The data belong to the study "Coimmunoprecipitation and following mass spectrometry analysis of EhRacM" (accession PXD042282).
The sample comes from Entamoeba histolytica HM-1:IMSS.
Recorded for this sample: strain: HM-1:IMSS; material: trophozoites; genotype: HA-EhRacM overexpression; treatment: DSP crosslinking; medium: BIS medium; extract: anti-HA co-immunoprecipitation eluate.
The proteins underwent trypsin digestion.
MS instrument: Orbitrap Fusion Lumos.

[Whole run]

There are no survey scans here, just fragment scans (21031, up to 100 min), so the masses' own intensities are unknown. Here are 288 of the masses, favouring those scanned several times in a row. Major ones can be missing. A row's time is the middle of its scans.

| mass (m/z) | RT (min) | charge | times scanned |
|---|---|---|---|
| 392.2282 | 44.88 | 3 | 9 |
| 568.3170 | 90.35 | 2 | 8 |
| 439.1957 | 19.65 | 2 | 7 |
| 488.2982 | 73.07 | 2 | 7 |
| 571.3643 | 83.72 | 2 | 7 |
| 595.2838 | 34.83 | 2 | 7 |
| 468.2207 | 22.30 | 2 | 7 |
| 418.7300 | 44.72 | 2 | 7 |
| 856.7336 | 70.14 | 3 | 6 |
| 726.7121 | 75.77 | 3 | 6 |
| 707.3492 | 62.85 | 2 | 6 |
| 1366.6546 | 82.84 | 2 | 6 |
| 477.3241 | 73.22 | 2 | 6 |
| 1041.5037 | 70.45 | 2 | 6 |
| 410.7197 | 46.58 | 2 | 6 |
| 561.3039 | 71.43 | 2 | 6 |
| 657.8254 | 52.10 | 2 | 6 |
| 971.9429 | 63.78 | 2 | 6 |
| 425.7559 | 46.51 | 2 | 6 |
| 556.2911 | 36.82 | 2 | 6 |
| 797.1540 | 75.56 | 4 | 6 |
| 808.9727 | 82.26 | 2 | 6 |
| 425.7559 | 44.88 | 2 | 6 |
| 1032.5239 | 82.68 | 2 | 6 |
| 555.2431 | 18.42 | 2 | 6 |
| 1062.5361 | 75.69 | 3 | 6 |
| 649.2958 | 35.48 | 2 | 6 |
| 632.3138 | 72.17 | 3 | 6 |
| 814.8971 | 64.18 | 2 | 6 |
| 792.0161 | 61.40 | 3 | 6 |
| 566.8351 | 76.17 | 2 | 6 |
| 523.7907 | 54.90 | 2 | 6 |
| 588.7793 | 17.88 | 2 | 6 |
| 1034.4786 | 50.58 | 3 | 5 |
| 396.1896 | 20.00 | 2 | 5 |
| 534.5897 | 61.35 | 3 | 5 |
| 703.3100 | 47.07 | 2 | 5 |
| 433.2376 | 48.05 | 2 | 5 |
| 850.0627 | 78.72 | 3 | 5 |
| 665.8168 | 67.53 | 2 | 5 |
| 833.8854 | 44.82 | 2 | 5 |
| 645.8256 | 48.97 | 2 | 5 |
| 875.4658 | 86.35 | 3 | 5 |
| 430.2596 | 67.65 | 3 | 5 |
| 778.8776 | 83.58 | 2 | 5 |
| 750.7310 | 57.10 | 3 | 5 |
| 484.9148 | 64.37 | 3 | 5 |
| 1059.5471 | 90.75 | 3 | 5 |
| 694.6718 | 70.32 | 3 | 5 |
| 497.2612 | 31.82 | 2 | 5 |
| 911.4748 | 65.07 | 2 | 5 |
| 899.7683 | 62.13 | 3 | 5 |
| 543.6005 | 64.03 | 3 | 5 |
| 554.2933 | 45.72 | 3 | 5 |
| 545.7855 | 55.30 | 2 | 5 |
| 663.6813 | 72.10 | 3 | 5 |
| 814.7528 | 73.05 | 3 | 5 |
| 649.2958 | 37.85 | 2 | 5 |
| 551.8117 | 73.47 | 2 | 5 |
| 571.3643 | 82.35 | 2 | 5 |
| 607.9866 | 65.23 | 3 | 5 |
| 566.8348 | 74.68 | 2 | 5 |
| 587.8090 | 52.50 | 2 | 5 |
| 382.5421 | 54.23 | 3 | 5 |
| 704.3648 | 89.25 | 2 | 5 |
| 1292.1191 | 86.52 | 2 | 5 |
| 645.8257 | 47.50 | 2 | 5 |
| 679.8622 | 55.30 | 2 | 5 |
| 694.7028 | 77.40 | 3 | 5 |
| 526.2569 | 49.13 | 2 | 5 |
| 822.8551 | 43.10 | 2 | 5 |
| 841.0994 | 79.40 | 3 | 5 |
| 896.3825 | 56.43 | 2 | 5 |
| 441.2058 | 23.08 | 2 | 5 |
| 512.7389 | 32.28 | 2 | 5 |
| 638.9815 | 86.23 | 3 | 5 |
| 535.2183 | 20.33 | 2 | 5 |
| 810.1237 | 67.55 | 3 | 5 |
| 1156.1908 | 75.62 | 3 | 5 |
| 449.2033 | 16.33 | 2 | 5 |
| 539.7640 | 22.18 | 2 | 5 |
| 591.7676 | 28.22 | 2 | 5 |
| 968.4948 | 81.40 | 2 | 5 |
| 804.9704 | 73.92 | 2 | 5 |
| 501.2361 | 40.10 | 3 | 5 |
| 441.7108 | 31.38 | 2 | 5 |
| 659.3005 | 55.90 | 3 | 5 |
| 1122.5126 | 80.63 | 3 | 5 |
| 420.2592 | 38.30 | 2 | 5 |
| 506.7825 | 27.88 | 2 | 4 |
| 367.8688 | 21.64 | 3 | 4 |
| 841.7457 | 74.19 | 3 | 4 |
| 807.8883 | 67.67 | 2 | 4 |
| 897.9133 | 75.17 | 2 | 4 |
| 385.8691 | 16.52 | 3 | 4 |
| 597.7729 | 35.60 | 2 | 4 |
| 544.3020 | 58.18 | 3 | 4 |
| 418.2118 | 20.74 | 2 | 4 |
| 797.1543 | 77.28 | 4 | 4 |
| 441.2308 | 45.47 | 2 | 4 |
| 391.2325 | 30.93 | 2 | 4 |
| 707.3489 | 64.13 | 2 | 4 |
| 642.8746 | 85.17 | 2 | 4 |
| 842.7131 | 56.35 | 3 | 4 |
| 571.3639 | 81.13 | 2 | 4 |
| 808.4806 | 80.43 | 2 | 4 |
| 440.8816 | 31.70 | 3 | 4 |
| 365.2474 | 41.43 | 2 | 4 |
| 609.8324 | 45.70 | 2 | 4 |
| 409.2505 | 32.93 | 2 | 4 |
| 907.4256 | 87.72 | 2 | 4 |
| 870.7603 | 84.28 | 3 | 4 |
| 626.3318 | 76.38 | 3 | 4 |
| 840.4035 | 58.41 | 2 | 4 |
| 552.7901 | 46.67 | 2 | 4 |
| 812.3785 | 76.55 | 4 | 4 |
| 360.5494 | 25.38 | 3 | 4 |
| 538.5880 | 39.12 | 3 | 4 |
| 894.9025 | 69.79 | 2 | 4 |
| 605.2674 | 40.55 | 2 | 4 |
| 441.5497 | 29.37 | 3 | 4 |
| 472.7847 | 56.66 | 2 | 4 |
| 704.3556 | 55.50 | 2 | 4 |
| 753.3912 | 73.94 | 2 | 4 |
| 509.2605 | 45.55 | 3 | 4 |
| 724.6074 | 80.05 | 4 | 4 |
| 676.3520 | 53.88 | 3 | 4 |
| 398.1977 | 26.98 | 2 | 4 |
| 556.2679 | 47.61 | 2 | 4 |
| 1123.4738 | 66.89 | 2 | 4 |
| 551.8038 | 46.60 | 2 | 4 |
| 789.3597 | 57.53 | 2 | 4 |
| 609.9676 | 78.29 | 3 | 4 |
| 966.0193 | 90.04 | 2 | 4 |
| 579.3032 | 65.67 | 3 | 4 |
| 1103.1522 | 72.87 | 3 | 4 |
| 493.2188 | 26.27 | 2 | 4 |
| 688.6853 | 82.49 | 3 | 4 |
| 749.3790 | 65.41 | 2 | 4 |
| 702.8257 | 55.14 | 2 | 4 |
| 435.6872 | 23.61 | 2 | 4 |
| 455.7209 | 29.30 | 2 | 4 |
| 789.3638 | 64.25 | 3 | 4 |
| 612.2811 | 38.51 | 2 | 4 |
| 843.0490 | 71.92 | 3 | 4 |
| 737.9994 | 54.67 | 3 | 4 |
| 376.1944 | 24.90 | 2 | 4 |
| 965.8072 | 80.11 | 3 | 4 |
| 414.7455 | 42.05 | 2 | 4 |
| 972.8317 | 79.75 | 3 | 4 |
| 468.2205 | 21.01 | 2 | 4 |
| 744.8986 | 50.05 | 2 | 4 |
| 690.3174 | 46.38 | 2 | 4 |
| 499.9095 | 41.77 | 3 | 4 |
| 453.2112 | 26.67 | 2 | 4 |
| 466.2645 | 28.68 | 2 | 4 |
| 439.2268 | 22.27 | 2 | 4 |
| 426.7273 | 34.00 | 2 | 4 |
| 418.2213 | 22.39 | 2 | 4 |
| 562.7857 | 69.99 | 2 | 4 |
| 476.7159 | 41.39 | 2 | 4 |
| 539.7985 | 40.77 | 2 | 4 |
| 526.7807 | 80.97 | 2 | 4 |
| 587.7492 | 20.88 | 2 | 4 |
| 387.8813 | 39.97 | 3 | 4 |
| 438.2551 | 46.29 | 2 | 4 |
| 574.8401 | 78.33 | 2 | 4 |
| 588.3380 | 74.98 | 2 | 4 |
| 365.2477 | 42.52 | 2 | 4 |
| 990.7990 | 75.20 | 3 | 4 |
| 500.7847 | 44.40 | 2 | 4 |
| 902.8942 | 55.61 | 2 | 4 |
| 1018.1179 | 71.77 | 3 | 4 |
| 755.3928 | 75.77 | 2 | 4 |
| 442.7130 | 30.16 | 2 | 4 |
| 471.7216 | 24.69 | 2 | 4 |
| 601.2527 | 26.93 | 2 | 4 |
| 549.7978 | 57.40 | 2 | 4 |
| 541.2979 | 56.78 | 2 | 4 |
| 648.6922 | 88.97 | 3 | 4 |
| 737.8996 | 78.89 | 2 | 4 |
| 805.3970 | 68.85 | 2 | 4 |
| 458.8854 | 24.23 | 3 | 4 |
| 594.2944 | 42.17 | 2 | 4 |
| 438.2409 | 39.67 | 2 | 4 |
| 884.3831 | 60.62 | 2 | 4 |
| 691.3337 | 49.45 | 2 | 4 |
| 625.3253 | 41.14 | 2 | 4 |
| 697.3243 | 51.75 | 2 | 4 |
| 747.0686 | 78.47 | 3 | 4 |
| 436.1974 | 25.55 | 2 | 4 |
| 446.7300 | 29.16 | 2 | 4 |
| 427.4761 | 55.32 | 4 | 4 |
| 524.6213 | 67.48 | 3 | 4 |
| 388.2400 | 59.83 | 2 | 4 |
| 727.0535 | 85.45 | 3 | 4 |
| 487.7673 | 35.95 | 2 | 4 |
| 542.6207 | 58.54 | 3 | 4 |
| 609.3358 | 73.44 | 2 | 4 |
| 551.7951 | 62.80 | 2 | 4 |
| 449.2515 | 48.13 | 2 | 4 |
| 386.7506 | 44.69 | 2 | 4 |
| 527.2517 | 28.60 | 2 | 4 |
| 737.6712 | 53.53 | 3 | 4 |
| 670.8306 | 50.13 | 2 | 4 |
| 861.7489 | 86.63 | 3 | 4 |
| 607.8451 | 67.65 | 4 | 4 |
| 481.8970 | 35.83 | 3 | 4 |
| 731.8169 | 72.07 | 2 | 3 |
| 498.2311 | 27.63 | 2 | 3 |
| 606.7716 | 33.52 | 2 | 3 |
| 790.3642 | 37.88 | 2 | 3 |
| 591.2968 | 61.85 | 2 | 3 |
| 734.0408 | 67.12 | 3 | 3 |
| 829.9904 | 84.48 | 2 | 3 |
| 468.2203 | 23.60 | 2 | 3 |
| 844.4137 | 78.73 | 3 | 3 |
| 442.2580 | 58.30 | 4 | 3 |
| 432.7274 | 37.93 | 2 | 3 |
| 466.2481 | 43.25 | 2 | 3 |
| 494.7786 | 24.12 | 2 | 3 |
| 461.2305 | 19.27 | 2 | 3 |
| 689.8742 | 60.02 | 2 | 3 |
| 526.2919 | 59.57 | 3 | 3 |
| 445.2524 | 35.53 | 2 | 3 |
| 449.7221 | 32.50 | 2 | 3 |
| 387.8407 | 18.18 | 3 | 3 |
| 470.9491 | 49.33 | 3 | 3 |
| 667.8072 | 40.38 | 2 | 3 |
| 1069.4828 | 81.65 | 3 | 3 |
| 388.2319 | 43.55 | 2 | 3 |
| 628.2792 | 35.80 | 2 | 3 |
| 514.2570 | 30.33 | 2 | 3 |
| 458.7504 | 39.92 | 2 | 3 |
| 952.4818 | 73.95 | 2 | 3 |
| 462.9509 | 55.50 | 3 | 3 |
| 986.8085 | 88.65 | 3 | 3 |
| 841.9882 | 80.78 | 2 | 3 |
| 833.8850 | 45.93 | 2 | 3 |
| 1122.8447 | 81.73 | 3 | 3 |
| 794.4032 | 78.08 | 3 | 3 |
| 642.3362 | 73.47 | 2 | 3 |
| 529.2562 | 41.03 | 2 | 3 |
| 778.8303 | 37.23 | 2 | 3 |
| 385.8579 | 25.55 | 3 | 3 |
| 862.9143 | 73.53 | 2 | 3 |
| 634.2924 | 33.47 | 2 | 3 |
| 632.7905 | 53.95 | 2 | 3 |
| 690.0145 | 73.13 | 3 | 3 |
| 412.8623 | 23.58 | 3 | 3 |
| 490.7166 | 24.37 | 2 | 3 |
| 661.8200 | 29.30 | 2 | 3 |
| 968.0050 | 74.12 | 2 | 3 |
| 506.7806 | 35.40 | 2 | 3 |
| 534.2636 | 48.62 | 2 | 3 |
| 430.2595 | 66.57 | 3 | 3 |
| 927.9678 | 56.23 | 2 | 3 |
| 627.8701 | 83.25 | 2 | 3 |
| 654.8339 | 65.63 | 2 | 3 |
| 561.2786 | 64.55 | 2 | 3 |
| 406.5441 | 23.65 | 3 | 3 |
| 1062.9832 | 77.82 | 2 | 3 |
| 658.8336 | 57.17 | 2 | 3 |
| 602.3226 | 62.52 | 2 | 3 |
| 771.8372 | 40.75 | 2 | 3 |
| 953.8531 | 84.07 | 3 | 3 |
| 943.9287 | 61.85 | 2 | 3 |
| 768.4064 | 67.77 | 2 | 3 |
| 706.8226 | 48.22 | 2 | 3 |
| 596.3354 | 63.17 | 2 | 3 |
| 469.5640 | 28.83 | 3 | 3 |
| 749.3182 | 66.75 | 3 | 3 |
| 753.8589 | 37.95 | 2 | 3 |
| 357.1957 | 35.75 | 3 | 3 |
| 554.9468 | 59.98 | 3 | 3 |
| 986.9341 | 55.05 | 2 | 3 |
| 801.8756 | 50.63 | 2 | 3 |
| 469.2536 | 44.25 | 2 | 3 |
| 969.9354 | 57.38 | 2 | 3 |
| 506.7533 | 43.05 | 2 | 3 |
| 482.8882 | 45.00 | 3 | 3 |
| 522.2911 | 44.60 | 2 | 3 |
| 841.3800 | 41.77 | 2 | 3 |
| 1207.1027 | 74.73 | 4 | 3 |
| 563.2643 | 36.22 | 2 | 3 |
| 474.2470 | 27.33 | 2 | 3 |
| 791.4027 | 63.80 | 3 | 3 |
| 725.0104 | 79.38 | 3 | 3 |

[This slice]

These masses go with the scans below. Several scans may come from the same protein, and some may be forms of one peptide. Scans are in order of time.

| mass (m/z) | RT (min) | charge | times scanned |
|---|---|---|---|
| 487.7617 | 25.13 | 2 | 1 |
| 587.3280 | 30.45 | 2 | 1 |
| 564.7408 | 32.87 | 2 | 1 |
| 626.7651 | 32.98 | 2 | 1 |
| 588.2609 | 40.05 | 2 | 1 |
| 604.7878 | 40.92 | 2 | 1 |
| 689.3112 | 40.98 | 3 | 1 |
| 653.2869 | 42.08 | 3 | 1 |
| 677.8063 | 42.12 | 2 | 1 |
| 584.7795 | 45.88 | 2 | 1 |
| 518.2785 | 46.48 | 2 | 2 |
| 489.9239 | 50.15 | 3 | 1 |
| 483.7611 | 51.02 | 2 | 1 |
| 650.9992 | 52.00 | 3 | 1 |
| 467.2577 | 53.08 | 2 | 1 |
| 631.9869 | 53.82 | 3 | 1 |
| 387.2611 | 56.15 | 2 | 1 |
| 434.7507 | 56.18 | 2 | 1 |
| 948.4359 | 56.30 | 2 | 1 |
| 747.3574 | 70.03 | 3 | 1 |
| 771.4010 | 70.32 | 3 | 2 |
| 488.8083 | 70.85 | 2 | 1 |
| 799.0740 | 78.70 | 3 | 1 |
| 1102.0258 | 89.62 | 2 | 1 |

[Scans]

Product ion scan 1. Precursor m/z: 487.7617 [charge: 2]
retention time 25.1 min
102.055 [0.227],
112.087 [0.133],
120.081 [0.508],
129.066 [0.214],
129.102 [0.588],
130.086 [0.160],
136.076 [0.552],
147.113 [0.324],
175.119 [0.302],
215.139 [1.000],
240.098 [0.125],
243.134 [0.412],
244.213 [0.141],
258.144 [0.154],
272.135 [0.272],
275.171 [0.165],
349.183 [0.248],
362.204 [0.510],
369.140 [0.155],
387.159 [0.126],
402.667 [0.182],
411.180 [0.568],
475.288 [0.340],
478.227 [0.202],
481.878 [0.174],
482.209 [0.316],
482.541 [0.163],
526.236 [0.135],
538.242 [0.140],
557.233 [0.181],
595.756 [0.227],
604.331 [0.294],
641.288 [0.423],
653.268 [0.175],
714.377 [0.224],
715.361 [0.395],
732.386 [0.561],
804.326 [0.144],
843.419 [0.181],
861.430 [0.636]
Candidate: IEQELSQK
Confidence in the match: 99%
Also possible: n/a
Source protein: 14-3-3 protein 2 (EHI_098280, P42649)
Assignments:
- 102.06: Imm-E
- 129.10: y1-H2O
- 130.09: y1-NH3
- 147.11: y1
- 215.14: a2
- 243.13: b2
- 258.14: y2-NH3
- 275.17: y2
- 362.20: y3
- 475.29: y4
- 604.33: y5
- 714.38: y6-H2O
- 715.36: y6-NH3
- 732.39: y6
- 843.42: y7-H2O
- 861.43: y7

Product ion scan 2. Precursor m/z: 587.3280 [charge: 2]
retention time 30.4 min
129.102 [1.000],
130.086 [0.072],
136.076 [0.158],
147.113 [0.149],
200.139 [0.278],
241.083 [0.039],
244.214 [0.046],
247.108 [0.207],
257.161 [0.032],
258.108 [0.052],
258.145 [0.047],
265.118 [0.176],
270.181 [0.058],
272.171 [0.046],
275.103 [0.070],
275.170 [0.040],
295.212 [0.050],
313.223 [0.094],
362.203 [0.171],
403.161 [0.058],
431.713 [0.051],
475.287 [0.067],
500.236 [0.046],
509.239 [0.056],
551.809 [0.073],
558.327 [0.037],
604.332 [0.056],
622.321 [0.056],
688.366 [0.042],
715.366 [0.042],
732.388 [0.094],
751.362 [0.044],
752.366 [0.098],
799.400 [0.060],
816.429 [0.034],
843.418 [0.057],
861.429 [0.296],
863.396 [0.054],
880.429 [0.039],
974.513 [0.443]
Against scan 1, this peptide measures about 199.13 Da heavier. Shared peaks include scan 1's y1, y2, y3, y4, y5, y6 and y7.
Candidate: AKIEQELSQK
Confidence in the match: 99%
Also possible: n/a
Source protein: 14-3-3 protein 2 (EHI_098280, P42649)
Assignments:
- 129.10: y1-H2O
- 130.09: y1-NH3
- 147.11: y1
- 200.14: b2
- 257.16: y2-H2O
- 258.11: EQ internal
- 258.15: y2-NH3
- 275.17: y2
- 295.21: b3-H2O
- 313.22: b3
- 362.20: y3
- 475.29: y4
- 500.24: IEQE internal
- 551.81: y9(2+)
- 604.33: y5
- 715.37: y6-NH3
- 732.39: y6
- 843.42: y7-H2O
- 861.43: y7
- 974.51: y8

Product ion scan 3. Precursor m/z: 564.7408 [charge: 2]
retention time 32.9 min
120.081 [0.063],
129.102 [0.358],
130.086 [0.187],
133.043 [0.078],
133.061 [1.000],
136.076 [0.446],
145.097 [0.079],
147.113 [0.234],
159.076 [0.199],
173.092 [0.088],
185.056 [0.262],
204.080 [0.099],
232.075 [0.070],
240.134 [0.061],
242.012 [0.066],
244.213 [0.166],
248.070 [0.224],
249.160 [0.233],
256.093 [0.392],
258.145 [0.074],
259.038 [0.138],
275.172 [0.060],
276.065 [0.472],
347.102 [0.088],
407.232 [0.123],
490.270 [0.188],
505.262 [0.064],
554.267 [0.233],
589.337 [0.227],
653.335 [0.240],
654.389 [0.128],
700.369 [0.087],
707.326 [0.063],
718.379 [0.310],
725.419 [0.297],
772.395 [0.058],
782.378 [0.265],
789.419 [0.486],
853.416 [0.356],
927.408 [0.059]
Candidate: DC[+57.0215]AEVM[+15.9949]M[+15.9949]IK
Confidence in the match: 99%
Also possible: n/a
Source protein: Uncharacterized protein (EHI_151280, C4LSH1)
Assignments:
- 129.10: y1-H2O
- 130.09: y1-NH3
- 133.04: Imm-C(cam)
- 147.11: y1
- 248.07: a2
- 276.07: b2
- 347.10: b3
- 407.23: y3
- 490.27: y4-CH4SO
- 554.27: y4
- 589.34: y5-CH4SO
- 653.34: y5
- 718.38: y6-CH4SO
- 782.38: y6
- 789.42: y7-CH4SO
- 853.42: y7

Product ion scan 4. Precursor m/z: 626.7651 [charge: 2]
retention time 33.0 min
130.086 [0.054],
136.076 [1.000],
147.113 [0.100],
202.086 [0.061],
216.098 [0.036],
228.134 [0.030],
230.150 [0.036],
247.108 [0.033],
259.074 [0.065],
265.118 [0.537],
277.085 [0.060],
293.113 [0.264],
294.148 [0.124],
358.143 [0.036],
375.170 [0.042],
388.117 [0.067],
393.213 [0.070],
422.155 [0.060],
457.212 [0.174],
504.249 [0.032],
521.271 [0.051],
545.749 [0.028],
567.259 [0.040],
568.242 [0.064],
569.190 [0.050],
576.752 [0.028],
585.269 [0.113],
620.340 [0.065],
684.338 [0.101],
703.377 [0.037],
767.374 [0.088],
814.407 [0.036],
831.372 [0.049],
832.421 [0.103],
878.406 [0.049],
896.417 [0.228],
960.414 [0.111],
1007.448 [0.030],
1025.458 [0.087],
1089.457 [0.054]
Candidate: YEEM[+15.9949]VQYM[+15.9949]K
Confidence in the match: 99%
Also possible: n/a
Source protein: 14-3-3 protein 2 (EHI_098280, P42649)
Assignments:
- 130.09: y1-NH3
- 136.08: Imm-Y
- 147.11: y1
- 228.13: VQ internal
- 230.15: y2-CH4SO
- 247.11: M[+15.9949]V internal
- 259.07: EM[+15.9949]-H2O internal
- 265.12: a2
- 277.09: EM[+15.9949] internal
- 293.11: b2
- 294.15: y2
- 375.17: M[+15.9949]VQ internal
- 393.21: y3-CH4SO
- 422.16: b3
- 457.21: y3
- 521.27: y4-CH4SO
- 567.26: y4-H2O
- 568.24: y4-NH3
- 569.19: b4
- 585.27: y4
- 620.34: y5-CH4SO
- 684.34: y5
- 767.37: y6-CH4SO
- 831.37: y6
- 896.42: y7-CH4SO
- 960.41: y7
- 1025.46: y8-CH4SO
- 1089.46: y8

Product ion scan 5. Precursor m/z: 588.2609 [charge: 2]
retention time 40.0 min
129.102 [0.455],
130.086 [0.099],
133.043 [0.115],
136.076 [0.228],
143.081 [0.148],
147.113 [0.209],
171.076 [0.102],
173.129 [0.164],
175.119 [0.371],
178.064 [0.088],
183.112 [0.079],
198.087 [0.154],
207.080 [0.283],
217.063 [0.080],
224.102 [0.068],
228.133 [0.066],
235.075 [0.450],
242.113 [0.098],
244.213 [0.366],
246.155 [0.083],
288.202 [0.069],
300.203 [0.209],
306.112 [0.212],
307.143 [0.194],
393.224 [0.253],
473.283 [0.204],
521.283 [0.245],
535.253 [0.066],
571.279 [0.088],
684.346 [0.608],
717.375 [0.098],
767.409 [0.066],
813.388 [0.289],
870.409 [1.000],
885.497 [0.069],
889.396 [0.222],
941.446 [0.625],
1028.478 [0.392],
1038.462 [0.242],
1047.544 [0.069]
Candidate: M[+15.9949]SAGEYQFAR
Confidence in the match: 99%
Also possible: n/a
Source protein: Uncharacterized protein (EHI_151280, C4LSH1)
Assignments:
- 136.08: Imm-Y
- 171.08: b2-CH4SO
- 175.12: y1
- 207.08: a2
- 217.06: b2-H2O
- 235.08: b2
- 242.11: b3-CH4SO
- 246.16: y2
- 306.11: b3
- 393.22: y3
- 521.28: y4
- 684.35: y5
- 813.39: y6
- 870.41: y7
- 941.45: y8
- 1028.48: y9

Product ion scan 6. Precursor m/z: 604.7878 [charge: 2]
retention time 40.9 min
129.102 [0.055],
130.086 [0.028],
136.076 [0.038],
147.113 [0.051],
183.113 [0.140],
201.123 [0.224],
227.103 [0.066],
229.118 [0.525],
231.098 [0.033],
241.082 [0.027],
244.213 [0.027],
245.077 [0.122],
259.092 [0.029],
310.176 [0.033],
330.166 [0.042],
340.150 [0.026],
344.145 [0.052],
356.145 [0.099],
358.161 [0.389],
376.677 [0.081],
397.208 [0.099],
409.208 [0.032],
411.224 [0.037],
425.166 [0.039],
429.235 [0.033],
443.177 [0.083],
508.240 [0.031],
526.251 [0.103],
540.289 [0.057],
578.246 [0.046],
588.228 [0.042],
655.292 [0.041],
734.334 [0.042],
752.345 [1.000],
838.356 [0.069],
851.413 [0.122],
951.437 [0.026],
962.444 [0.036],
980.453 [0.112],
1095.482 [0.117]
Candidate: LDEVPEESYK
Confidence in the match: 99%
Also possible: n/a
Source protein: 14-3-3 protein 2 (EHI_098280, P42649)
Assignments:
- 129.10: y1-H2O
- 130.09: y1-NH3
- 136.08: Imm-Y
- 147.11: y1
- 201.12: a2
- 227.10: PE internal
- 229.12: b2
- 231.10: EE-CO internal
- 241.08: EE-H2O internal
- 245.08: DE internal
- 259.09: EE internal
- 310.18: y2
- 330.17: a3
- 340.15: b3-H2O
- 344.15: DEV internal
- 356.15: PEE internal
- 358.16: b3
- 376.68: y6(2+)
- 397.21: y3
- 443.18: PEES internal
- 508.24: y4-H2O
- 526.25: y4
- 655.29: y5
- 734.33: y6-H2O
- 752.35: y6
- 851.41: y7
- 962.44: y8-H2O
- 980.45: y8
- 1095.48: y9

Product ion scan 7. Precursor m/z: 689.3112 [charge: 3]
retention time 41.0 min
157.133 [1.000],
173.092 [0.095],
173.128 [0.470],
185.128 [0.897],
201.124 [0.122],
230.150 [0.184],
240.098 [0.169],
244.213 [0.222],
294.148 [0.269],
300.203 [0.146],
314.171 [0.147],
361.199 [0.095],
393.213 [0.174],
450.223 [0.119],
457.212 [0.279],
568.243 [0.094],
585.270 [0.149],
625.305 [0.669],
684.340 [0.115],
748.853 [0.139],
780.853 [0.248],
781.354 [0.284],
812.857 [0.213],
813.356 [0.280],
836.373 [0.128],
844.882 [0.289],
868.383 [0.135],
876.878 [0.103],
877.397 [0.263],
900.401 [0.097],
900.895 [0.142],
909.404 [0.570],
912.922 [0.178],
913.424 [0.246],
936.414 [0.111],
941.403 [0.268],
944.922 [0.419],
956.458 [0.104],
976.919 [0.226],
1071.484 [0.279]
Compared with scan 4, this peptide measures about 813.40 Da heavier. Shared peaks include scan 4's y2, y3, y4 and y5.
Candidate: LAEQSERYEEM[+15.9949]VQYM[+15.9949]K
Confidence in the match: 99%
Also possible: n/a
Source protein: 14-3-3 protein 2 (EHI_098280, P42649)
Assignments:
- 157.13: a2
- 185.13: b2
- 230.15: y2-CH4SO
- 294.15: y2
- 314.17: b3
- 393.21: y3-CH4SO
- 457.21: y3
- 568.24: y4-NH3
- 585.27: y4
- 684.34: y5
- 780.85: y12-CH4SO(2+)
- 781.35: y12-CH4SO(2+) iso1
- 812.86: y12(2+)
- 813.36: y12(2+) iso1
- 844.88: y13-CH4SO(2+)
- 876.88: y13(2+)
- 909.40: y14-CH4SO(2+)
- 941.40: y14(2+)
- 944.92: y15-CH4SO(2+)
- 976.92: y15(2+)

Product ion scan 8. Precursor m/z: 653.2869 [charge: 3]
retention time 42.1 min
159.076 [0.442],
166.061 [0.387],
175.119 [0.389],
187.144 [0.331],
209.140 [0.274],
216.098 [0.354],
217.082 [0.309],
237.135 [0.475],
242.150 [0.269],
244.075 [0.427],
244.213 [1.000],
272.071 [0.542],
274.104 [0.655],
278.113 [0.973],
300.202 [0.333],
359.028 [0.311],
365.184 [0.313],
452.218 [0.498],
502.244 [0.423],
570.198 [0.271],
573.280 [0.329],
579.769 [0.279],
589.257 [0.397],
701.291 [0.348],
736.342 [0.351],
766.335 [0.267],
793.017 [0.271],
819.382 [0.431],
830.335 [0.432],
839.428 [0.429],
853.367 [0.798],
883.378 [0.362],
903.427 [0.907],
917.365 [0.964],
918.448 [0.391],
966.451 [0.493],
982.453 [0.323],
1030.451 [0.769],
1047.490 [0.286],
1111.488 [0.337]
Candidate: EC[+57.0215]NTTLQEVM[+15.9949]YAHAM[+15.9949]K
Confidence in the match: 90%
Also possible: n/a
Source protein: Uncharacterized protein (EHI_151280, C4LSH1)
Assignments:
- 272.07: b2-H2O
- 365.18: y3
- 502.24: y4
- 573.28: y5
- 701.29: b6-H2O
- 736.34: y6
- 819.38: y7-CH4SO
- 830.34: b7-NH3
- 883.38: y7
- 918.45: y8-CH4SO
- 982.45: y8
- 1047.49: y9-CH4SO
- 1111.49: y9

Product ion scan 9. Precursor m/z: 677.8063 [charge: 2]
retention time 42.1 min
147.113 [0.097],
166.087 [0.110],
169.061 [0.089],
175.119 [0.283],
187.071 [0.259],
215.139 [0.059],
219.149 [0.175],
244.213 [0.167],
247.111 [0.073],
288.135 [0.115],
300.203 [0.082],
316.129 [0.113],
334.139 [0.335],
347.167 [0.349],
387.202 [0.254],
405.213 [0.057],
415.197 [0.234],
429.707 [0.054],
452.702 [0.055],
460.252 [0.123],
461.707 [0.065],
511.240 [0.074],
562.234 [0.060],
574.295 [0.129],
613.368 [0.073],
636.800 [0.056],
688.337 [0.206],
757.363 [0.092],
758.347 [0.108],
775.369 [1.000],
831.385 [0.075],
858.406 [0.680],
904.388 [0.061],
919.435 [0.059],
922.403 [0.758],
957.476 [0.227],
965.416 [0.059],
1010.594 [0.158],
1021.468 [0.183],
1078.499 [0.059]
Candidate: EGFVM[+15.9949]SNNIGDR
Confidence in the match: 99%
Also possible: n/a
Source protein: Uncharacterized protein (EHI_151280, C4LSH1)
Assignments:
- 169.06: b2-H2O
- 175.12: y1
- 187.07: b2
- 247.11: VM[+15.9949] internal
- 316.13: b3-H2O
- 334.14: b3
- 347.17: y3
- 415.20: b4-H2O
- 429.71: y8-CH4SO(2+)
- 452.70: y8-H2O(2+)
- 460.25: y4
- 461.71: y8(2+)
- 511.24: y9(2+)
- 562.23: b5-H2O
- 574.30: y5
- 688.34: y6
- 757.36: y7-H2O
- 758.35: y7-NH3
- 775.37: y7
- 858.41: y8-CH4SO
- 904.39: y8-H2O
- 922.40: y8
- 957.48: y9-CH4SO
- 1021.47: y9

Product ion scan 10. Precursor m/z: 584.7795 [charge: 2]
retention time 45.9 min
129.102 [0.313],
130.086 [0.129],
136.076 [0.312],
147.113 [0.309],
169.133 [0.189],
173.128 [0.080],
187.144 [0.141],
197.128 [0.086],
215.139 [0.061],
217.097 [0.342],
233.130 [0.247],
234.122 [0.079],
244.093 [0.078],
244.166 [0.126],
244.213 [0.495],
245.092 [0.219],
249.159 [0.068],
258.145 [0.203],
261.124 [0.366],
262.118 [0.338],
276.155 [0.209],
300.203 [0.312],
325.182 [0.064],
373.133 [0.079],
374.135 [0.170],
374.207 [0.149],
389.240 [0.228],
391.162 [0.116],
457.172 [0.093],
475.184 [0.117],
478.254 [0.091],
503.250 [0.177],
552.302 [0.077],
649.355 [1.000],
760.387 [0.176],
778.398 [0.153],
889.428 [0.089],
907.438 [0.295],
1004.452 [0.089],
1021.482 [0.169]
Candidate: FNEEPYIEK
Confidence in the match: 99%
Also possible: n/a
Source protein: Uncharacterized protein (EHI_151280, C4LSH1)
Assignments:
- 129.10: y1-H2O
- 130.09: y1-NH3
- 136.08: Imm-Y
- 147.11: y1
- 233.13: PY-CO internal
- 234.12: a2
- 244.09: NE internal
- 245.09: b2-NH3
- 258.15: y2-H2O
- 261.12: PY internal
- 262.12: b2
- 276.16: y2
- 325.18: y5(2+)
- 373.13: NEE internal
- 374.14: b3-NH3
- 374.21: PYI internal
- 389.24: y3
- 391.16: b3
- 503.25: EPYI internal
- 552.30: y4
- 649.36: y5
- 760.39: y6-H2O
- 778.40: y6
- 889.43: y7-H2O
- 907.44: y7
- 1021.48: y8

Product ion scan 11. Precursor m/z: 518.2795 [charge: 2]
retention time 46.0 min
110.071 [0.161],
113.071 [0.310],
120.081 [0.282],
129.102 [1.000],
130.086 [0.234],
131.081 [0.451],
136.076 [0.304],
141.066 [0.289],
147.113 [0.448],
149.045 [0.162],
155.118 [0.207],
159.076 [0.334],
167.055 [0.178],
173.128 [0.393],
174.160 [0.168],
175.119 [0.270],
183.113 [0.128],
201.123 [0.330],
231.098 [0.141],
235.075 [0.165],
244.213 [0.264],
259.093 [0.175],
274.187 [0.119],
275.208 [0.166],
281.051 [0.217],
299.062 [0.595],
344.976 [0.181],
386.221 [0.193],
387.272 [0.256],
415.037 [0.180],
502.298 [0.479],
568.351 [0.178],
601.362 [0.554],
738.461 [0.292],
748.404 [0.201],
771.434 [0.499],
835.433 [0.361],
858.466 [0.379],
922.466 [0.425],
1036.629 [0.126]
Candidate: LSSM[+15.9949]VDLVR
Confidence in the match: 99%
Also possible: n/a
Source protein: Uncharacterized protein (EHI_151280, C4LSH1)
Assignments:
- 173.13: a2
- 175.12: y1
- 183.11: b2-H2O
- 201.12: b2
- 274.19: y2
- 387.27: y3
- 502.30: y4
- 601.36: y5
- 748.40: y6
- 771.43: y7-CH4SO
- 835.43: y7
- 858.47: y8-CH4SO
- 922.47: y8

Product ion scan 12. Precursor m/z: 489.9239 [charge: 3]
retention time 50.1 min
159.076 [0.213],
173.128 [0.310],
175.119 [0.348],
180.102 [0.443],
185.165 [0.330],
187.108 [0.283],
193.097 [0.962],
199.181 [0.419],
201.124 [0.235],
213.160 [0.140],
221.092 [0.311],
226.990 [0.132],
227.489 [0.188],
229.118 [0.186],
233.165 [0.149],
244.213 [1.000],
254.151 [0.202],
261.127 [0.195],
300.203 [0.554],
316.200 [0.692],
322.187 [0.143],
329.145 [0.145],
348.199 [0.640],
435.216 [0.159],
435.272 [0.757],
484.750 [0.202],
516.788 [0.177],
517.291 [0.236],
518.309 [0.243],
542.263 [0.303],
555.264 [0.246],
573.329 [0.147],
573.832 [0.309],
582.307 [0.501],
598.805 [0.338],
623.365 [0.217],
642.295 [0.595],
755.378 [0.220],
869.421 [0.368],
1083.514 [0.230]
Candidate: ASIIDVNISHENR
Confidence in the match: 99%
Also possible: n/a
Source protein: Uncharacterized protein (EHI_151280, C4LSH1)
Assignments:
- 159.08: b2
- 175.12: y1
- 254.15: b3-H2O
- 329.15: DVN internal
- 435.22: y7(2+)
- 484.75: y8(2+)
- 542.26: y9(2+)
- 555.26: y4
- 598.81: y10(2+)
- 642.30: y5
- 755.38: y6
- 869.42: y7
- 1083.51: y9

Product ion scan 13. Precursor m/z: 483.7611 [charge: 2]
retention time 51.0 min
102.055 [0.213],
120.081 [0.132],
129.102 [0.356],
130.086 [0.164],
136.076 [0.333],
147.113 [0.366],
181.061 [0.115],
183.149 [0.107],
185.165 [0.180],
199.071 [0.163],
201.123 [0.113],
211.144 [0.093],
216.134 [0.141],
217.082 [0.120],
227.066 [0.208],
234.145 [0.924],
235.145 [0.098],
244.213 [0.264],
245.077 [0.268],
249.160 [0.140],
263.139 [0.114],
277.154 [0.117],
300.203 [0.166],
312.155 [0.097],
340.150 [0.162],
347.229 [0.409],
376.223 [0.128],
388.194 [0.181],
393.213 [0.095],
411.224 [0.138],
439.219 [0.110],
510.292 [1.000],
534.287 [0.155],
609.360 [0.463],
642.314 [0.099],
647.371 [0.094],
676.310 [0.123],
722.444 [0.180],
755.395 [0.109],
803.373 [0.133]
Candidate: EDLVYLSK
Confidence in the match: 99%
Also possible: n/a
Source protein: 14-3-3 protein 2 (EHI_098280, P42649)
Assignments:
- 102.06: a1
- 129.10: y1-H2O
- 130.09: y1-NH3
- 136.08: Imm-Y
- 147.11: y1
- 201.12: LS internal
- 216.13: y2-H2O
- 217.08: a2
- 227.07: b2-H2O
- 234.15: y2
- 235.15: VY-CO internal
- 245.08: b2
- 249.16: YL-CO internal
- 263.14: VY internal
- 277.15: YL internal
- 340.15: b3-H2O
- 347.23: y3
- 376.22: LVY internal
- 439.22: b4-H2O
- 510.29: y4
- 609.36: y5
- 722.44: y6

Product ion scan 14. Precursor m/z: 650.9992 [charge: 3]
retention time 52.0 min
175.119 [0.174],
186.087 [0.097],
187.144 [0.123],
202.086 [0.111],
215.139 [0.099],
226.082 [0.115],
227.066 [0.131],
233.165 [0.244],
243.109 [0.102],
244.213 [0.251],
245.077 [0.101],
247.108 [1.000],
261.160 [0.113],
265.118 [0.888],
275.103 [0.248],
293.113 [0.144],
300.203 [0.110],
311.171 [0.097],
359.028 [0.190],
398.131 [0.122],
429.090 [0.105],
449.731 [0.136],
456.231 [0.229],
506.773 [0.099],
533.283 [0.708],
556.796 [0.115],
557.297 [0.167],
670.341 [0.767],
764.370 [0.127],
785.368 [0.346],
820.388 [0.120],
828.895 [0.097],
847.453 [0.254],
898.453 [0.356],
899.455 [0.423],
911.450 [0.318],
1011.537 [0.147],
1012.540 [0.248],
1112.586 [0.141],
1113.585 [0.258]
Candidate: QNIDQGLSLAPHVQM[+15.9949]QR
Confidence in the match: 60%
Also possible: n/a
Source protein: Uncharacterized protein (EHI_151280, C4LSH1), if the peptide is right
Assignments:
- 175.12: y1
- 226.08: b2-NH3
- 243.11: b2
- 456.23: y7(2+)
- 847.45: y7-CH4SO
- 911.45: y7
Another precursor seems to contribute: EYEDNGQTIIDHPNFR/3 at m/z 649.97, with b2 293.11, y4 533.28, y5 670.34, y6 785.37, y7 898.45, y8 1011.54, y9 1112.59

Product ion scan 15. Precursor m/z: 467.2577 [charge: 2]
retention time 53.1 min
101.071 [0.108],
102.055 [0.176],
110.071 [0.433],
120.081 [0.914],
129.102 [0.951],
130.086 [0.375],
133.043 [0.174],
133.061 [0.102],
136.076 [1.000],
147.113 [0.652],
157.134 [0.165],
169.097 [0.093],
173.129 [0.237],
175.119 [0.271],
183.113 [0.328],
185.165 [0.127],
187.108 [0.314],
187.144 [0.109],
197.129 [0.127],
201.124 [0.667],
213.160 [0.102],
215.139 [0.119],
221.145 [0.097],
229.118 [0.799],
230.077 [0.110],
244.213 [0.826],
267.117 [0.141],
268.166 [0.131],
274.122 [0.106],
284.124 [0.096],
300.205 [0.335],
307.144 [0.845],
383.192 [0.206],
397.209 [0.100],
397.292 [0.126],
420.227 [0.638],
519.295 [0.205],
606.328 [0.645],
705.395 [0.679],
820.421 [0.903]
Candidate: IDVSVLC[+57.0215]K
Confidence in the match: 99%
Also possible: n/a
Source protein: Uncharacterized protein (EHI_151280, C4LSH1)
Assignments:
- 129.10: y1-H2O
- 130.09: y1-NH3
- 133.04: Imm-C(cam)
- 147.11: y1
- 169.10: VS-H2O internal
- 185.17: VL-CO internal
- 187.11: VS internal
- 201.12: a2
- 213.16: VL internal
- 229.12: b2
- 274.12: LC[+57.0215] internal
- 307.14: y2
- 397.21: b4-H2O
- 420.23: y3
- 519.30: y4
- 606.33: y5
- 705.40: y6
- 820.42: y7

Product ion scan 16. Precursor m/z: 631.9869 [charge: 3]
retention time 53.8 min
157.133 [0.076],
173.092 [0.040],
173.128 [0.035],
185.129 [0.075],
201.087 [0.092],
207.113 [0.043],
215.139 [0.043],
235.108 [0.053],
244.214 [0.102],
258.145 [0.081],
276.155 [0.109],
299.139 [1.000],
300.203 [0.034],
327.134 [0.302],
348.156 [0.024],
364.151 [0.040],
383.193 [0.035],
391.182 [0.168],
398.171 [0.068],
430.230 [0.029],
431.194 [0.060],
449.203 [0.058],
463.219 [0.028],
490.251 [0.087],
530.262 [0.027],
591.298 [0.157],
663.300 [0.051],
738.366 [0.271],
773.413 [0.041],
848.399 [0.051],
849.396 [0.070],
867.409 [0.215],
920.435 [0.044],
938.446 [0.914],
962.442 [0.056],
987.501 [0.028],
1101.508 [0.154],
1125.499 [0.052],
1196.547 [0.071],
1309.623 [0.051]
Candidate: IAEASLLAYNAEEDKEK
Confidence in the match: 90%
Also possible: n/a
Source protein: Uncharacterized protein (EHI_151280, C4LSH1)
Assignments:
- 157.13: a2
- 185.13: b2
- 258.15: y2-H2O
- 276.16: y2
- 848.40: y7
- 962.44: y8
- 1125.50: y9
- 1196.55: y10
- 1309.62: y11
Another precursor seems to contribute: YYAEFTVDEK/2 at m/z 632.79, with b2 327.13, y3 391.18, b3 398.17, y4 490.25, y5 591.30, y6 738.37, y7 867.41, y8 938.45, y9 1101.51

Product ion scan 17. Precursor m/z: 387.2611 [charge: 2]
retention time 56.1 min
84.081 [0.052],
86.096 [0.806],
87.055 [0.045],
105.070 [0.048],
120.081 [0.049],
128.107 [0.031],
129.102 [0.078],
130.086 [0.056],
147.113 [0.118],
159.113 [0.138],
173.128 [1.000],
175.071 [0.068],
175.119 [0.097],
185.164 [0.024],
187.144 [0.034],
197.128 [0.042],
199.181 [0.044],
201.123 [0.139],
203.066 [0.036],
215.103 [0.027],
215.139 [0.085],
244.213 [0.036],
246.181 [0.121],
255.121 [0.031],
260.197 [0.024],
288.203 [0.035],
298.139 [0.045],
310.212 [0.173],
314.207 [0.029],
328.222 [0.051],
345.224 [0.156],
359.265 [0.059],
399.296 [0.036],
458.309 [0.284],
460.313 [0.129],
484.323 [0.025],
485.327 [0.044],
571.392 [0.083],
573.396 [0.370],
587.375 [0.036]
Candidate: SIITLVK
Confidence in the match: 98%
Also possible: n/a
Source protein: Uncharacterized protein (EHI_151280, C4LSH1)
Assignments:
- 84.08: Imm-K-NH3
- 86.10: Imm-L/I
- 129.10: y1-H2O
- 130.09: y1-NH3
- 147.11: y1
- 173.13: a2
- 187.14: IT-CO internal
- 197.13: IT-H2O internal
- 201.12: b2
- 215.14: IT internal
- 246.18: y2
- 310.21: IIT-H2O internal
- 314.21: b3
- 328.22: IIT internal
- 359.27: y3
- 460.31: y4
- 573.40: y5

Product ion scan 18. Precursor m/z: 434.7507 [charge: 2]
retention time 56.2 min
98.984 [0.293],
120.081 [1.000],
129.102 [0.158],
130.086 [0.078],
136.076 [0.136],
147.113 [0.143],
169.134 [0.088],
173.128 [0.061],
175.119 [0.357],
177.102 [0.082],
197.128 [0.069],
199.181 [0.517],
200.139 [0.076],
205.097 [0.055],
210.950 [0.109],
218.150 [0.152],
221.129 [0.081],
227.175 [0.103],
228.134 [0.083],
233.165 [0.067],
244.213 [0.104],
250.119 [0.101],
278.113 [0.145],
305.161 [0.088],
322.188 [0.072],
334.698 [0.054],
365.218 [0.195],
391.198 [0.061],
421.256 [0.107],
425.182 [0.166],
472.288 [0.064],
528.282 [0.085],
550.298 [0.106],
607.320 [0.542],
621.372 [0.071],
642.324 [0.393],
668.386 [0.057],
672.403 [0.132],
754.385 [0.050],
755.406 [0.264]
Candidate: LLNYFAK
Confidence in the match: 99%
Also possible: n/a
Source protein: Uncharacterized protein (EHI_151280, C4LSH1)
Assignments:
- 120.08: Imm-F
- 129.10: y1-H2O
- 130.09: y1-NH3
- 136.08: Imm-Y
- 147.11: y1
- 199.18: a2
- 200.14: y2-H2O
- 218.15: y2
- 227.18: b2
- 228.13: LN internal
- 250.12: NY-CO internal
- 278.11: NY internal
- 365.22: y3
- 391.20: LNY internal
- 425.18: NYF internal
- 528.28: y4
- 642.32: y5
- 755.41: y6

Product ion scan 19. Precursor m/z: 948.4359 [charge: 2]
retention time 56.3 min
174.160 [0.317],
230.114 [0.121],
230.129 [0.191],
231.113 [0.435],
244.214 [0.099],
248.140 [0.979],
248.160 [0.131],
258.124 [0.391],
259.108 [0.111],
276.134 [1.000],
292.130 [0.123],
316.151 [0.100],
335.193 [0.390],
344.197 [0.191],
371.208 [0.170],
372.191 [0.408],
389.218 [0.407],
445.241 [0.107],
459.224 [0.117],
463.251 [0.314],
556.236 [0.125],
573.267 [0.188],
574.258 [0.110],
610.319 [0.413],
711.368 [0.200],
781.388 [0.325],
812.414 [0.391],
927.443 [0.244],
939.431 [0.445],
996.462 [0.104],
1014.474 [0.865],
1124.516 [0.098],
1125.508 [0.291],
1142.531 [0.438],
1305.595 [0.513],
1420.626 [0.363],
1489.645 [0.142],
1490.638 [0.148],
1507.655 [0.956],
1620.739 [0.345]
Candidate: QFISDYQSDTTFQSTK
Confidence in the match: 99%
Also possible: n/a
Source protein: Uncharacterized protein (EHI_151280, C4LSH1)
Assignments:
- 248.14: a2
- 248.16: y2
- 258.12: b2-H2O
- 259.11: b2-NH3
- 276.13: b2
- 292.13: YQ internal
- 316.15: ISD internal
- 335.19: y3
- 371.21: b3-H2O
- 372.19: b3-NH3
- 389.22: b3
- 445.24: y4-H2O
- 459.22: b4-NH3
- 463.25: y4
- 573.27: b5-H2O
- 610.32: y5
- 711.37: y6
- 812.41: y7
- 927.44: y8
- 939.43: precursor-H2O(2+)
- 996.46: y9-H2O
- 1014.47: y9
- 1124.52: y10-H2O
- 1125.51: y10-NH3
- 1142.53: y10
- 1305.60: y11
- 1420.63: y12
- 1489.65: y13-H2O
- 1490.64: y13-NH3
- 1507.66: y13
- 1620.74: y14

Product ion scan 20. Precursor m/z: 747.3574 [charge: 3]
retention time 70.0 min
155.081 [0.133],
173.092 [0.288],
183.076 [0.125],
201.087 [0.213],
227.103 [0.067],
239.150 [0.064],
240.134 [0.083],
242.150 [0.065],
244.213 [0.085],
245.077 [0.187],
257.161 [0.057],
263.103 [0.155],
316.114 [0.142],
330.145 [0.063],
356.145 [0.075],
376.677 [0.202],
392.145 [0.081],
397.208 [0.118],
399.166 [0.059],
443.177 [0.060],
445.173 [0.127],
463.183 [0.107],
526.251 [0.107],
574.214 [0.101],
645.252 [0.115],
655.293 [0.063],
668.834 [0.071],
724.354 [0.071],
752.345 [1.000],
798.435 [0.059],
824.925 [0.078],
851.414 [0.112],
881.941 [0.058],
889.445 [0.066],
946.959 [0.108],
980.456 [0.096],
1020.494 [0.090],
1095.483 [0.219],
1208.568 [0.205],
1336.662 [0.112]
Relative to scan 6, this peptide measures about 1031.49 Da heavier. The peaks in common include scan 6's y3, y4, y5, y6, y6(2+), y7, y8 and y9.
Candidate: EAFDEAIQKLDEVPEESYK
Confidence in the match: 99%
Also possible: n/a
Source protein: 14-3-3 protein 2 (EHI_098280, P42649)
Assignments:
- 173.09: a2
- 183.08: b2-H2O
- 201.09: b2
- 227.10: PE internal
- 242.15: IQ internal
- 245.08: DE internal
- 257.16: QK internal
- 263.10: FD internal
- 316.11: DEA internal
- 330.15: b3-H2O
- 356.15: PEE internal
- 376.68: y6(2+)
- 392.15: FDE internal
- 397.21: y3
- 443.18: PEES internal
- 445.17: b4-H2O
- 463.18: b4
- 526.25: y4
- 574.21: b5-H2O
- 645.25: b6-H2O
- 655.29: y5
- 668.83: y11(2+)
- 724.35: y12-NH3(2+)
- 752.35: y6
- 824.93: y14(2+)
- 851.41: y7
- 889.45: y15(2+)
- 946.96: y16(2+)
- 980.46: y8
- 1020.49: y17(2+)
- 1095.48: y9
- 1208.57: y10
- 1336.66: y11

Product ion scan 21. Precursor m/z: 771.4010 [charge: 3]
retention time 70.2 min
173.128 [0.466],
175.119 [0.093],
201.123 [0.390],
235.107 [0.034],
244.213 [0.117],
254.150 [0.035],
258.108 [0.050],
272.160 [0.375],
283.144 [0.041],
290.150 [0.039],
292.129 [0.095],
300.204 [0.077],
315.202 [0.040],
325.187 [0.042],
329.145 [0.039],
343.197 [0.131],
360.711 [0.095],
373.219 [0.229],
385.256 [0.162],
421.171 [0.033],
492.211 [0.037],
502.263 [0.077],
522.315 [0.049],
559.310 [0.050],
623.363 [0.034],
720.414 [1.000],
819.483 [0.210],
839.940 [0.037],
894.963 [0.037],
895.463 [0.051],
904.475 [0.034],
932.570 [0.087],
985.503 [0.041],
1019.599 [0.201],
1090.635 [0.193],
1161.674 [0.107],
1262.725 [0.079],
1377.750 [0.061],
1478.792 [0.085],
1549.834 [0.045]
Candidate: SLAAYQEATDTAASLVPTHPIR
Confidence in the match: 99%
Also possible: n/a
Source protein: 14-3-3 protein 2 (EHI_098280, P42649)
Assignments:
- 173.13: a2
- 175.12: y1
- 201.12: b2
- 235.11: AY internal
- 254.15: b3-H2O
- 258.11: QE internal
- 272.16: b3
- 292.13: YQ internal
- 315.20: a4
- 325.19: b4-H2O
- 329.15: QEA internal
- 343.20: b4
- 360.71: y6(2+)
- 385.26: y3
- 421.17: YQE internal
- 492.21: AYQE internal
- 522.32: y4
- 623.36: y5
- 720.41: y6
- 819.48: y7
- 839.94: y16(2+)
- 894.96: y17-H2O(2+)
- 895.46: y17-NH3(2+)
- 932.57: y8
- 985.50: y18(2+)
- 1019.60: y9
- 1090.64: y10
- 1161.67: y11
- 1262.73: y12
- 1377.75: y13
- 1478.79: y14
- 1549.83: y15

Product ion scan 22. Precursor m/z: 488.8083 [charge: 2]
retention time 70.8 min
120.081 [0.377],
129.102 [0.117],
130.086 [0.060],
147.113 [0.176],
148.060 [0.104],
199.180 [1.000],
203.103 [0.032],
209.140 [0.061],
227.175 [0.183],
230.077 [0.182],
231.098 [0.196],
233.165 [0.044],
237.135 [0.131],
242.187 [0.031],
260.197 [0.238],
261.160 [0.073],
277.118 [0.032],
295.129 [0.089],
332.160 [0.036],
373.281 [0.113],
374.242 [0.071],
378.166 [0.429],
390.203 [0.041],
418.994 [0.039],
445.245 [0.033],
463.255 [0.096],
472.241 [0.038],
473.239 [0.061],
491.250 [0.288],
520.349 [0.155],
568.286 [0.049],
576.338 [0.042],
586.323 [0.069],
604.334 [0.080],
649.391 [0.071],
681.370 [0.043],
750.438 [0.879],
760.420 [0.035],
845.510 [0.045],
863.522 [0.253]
Candidate: IITEFLLK
Confidence in the match: 99%
Also possible: n/a
Source protein: 14-3-3 protein 2 (EHI_098280, P42649)
Assignments:
- 120.08: Imm-F
- 129.10: y1-H2O
- 130.09: y1-NH3
- 147.11: y1
- 199.18: a2
- 203.10: TE-CO internal
- 227.18: b2
- 231.10: TE internal
- 233.17: FL-CO internal
- 242.19: y2-H2O
- 260.20: y2
- 261.16: FL internal
- 277.12: EF internal
- 373.28: y3
- 374.24: FLL internal
- 378.17: TEF internal
- 390.20: EFL internal
- 491.25: ITEF internal
- 520.35: y4
- 576.34: a5
- 586.32: b5-H2O
- 604.33: b5
- 649.39: y5
- 750.44: y6
- 845.51: y7-H2O
- 863.52: y7

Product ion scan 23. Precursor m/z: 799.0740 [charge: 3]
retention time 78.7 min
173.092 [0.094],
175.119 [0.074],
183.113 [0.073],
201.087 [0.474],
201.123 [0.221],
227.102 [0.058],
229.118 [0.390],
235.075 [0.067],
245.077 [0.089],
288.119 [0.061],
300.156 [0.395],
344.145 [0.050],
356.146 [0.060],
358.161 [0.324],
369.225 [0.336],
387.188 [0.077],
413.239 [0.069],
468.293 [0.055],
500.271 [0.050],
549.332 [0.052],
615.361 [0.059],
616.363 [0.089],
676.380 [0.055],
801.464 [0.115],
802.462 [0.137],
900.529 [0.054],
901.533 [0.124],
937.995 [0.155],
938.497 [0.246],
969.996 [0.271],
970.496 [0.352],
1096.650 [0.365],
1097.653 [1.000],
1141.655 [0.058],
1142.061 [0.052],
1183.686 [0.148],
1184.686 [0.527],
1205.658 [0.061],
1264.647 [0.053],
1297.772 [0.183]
Against scan 6, the neutral mass is about 1186.64 Da heavier. Recurring here: that scan's b2 and b3. Shifted by that mass, divided by the ion's charge: that scan's y6(2+) to 970.00 (y16(2+) here).
Candidate: LDEVPEESYKDSTLIM[+15.9949]QLLR
Confidence in the match: 90%
Also possible: n/a
Source protein: 14-3-3 protein 2 (EHI_098280, P42649)
Assignments:
- 175.12: y1
- 201.12: a2
- 229.12: b2
- 358.16: b3
- 676.38: y5
- 938.00: y16-CH4SO(2+)
- 938.50: y16-CH4SO(2+) iso1
- 970.00: y16(2+)
- 970.50: y16(2+) iso1
- 1141.66: y10-CH4SO
- 1205.66: y10

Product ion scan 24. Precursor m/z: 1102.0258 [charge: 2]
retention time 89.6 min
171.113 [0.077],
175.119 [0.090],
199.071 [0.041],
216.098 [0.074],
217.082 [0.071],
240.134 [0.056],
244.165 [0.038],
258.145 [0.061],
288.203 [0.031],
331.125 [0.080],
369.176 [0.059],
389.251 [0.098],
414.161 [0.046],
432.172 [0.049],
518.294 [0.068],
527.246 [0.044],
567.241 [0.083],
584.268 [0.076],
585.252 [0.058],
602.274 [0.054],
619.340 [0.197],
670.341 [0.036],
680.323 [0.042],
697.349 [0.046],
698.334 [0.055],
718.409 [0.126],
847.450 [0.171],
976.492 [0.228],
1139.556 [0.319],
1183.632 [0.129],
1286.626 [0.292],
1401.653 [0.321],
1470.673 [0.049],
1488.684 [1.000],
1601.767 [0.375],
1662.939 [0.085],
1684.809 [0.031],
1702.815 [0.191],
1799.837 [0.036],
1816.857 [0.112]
Candidate: GLSENTLSDFYEEVTETLR
Confidence in the match: 99%
Also possible: n/a
Source protein: Uncharacterized protein (EHI_151280, C4LSH1)
Assignments:
- 171.11: b2
- 175.12: y1
- 199.07: SE-H2O internal
- 216.10: NT internal
- 217.08: SE internal
- 240.13: b3-H2O
- 258.15: b3
- 288.20: y2
- 331.13: SEN internal
- 369.18: b4-H2O
- 389.25: y3
- 432.17: SENT internal
- 518.29: y4
- 584.27: b6-H2O
- 585.25: b6-NH3
- 602.27: b6
- 619.34: y5
- 697.35: b7-H2O
- 698.33: b7-NH3
- 718.41: y6
- 847.45: y7
- 976.49: y8
- 1139.56: y9
- 1286.63: y10
- 1401.65: y11
- 1470.67: y12-H2O
- 1488.68: y12
- 1601.77: y13
- 1684.81: y14-H2O
- 1702.82: y14
- 1799.84: y15-NH3
- 1816.86: y15

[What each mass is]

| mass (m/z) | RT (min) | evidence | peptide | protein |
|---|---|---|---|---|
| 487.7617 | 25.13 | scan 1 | IEQELSQK | EHI_098280 |
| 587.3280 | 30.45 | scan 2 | AKIEQELSQK | EHI_098280 |
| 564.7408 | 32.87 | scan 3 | DC[+57.0215]AEVM[+15.9949]M[+15.9949]IK | Uncharacterized protein (C4LSH1) |
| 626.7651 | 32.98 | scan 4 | YEEM[+15.9949]VQYM[+15.9949]K | EHI_098280 |
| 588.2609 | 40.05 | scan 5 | M[+15.9949]SAGEYQFAR | Uncharacterized protein (C4LSH1) |
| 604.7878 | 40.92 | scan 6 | LDEVPEESYK | EHI_098280 |
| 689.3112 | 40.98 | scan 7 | LAEQSERYEEM[+15.9949]VQYM[+15.9949]K | EHI_098280 |
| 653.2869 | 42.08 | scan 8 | EC[+57.0215]NTTLQEVM[+15.9949]YAHAM[+15.9949]K | Uncharacterized protein (C4LSH1) |
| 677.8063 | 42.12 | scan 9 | EGFVM[+15.9949]SNNIGDR | Uncharacterized protein (C4LSH1) |
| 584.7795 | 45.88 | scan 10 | FNEEPYIEK | Uncharacterized protein (C4LSH1) |
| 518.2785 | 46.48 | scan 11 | LSSM[+15.9949]VDLVR | Uncharacterized protein (C4LSH1) |
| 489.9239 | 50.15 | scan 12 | ASIIDVNISHENR | Uncharacterized protein (C4LSH1) |
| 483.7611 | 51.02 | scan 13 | EDLVYLSK | EHI_098280 |
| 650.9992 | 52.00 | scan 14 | QNIDQGLSLAPHVQM[+15.9949]QR (uncertain) | Uncharacterized protein (C4LSH1), if the peptide is right |
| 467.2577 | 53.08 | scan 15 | IDVSVLC[+57.0215]K | Uncharacterized protein (C4LSH1) |
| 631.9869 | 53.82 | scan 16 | IAEASLLAYNAEEDKEK | Uncharacterized protein (C4LSH1) |
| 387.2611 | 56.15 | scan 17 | SIITLVK | Uncharacterized protein (C4LSH1) |
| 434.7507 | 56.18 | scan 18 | LLNYFAK | Uncharacterized protein (C4LSH1) |
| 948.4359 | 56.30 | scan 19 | QFISDYQSDTTFQSTK | Uncharacterized protein (C4LSH1) |
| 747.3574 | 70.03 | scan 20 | EAFDEAIQKLDEVPEESYK | EHI_098280 |
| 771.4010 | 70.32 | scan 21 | SLAAYQEATDTAASLVPTHPIR | EHI_098280 |
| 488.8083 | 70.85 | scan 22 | IITEFLLK | EHI_098280 |
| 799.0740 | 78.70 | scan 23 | LDEVPEESYKDSTLIM[+15.9949]QLLR | EHI_098280 |
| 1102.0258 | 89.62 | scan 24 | GLSENTLSDFYEEVTETLR | Uncharacterized protein (C4LSH1) |

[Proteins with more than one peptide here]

- Scans 1, 2, 4, 6, 7, 13, 20, 21, 22 and 23: 10 peptides of 14-3-3 protein 2 (EHI_098280, P42649). These scans cover residues 5-28, 87-96, 103-110, 148-169 and 196-224 of its 238 residues.
- Scans 3, 5, 8, 9, 10, 11, 12, 15, 16, 17, 18, 19 and 24: 13 peptides of Uncharacterized protein (EHI_151280, C4LSH1). These scans cover residues 11-26, 35-41, 45-89, 135-147, 176-185, 241-249, 268-275, 296-314, 317-325, 457-463 and 563-571 of its 599 residues. Scan 14 may belong here too.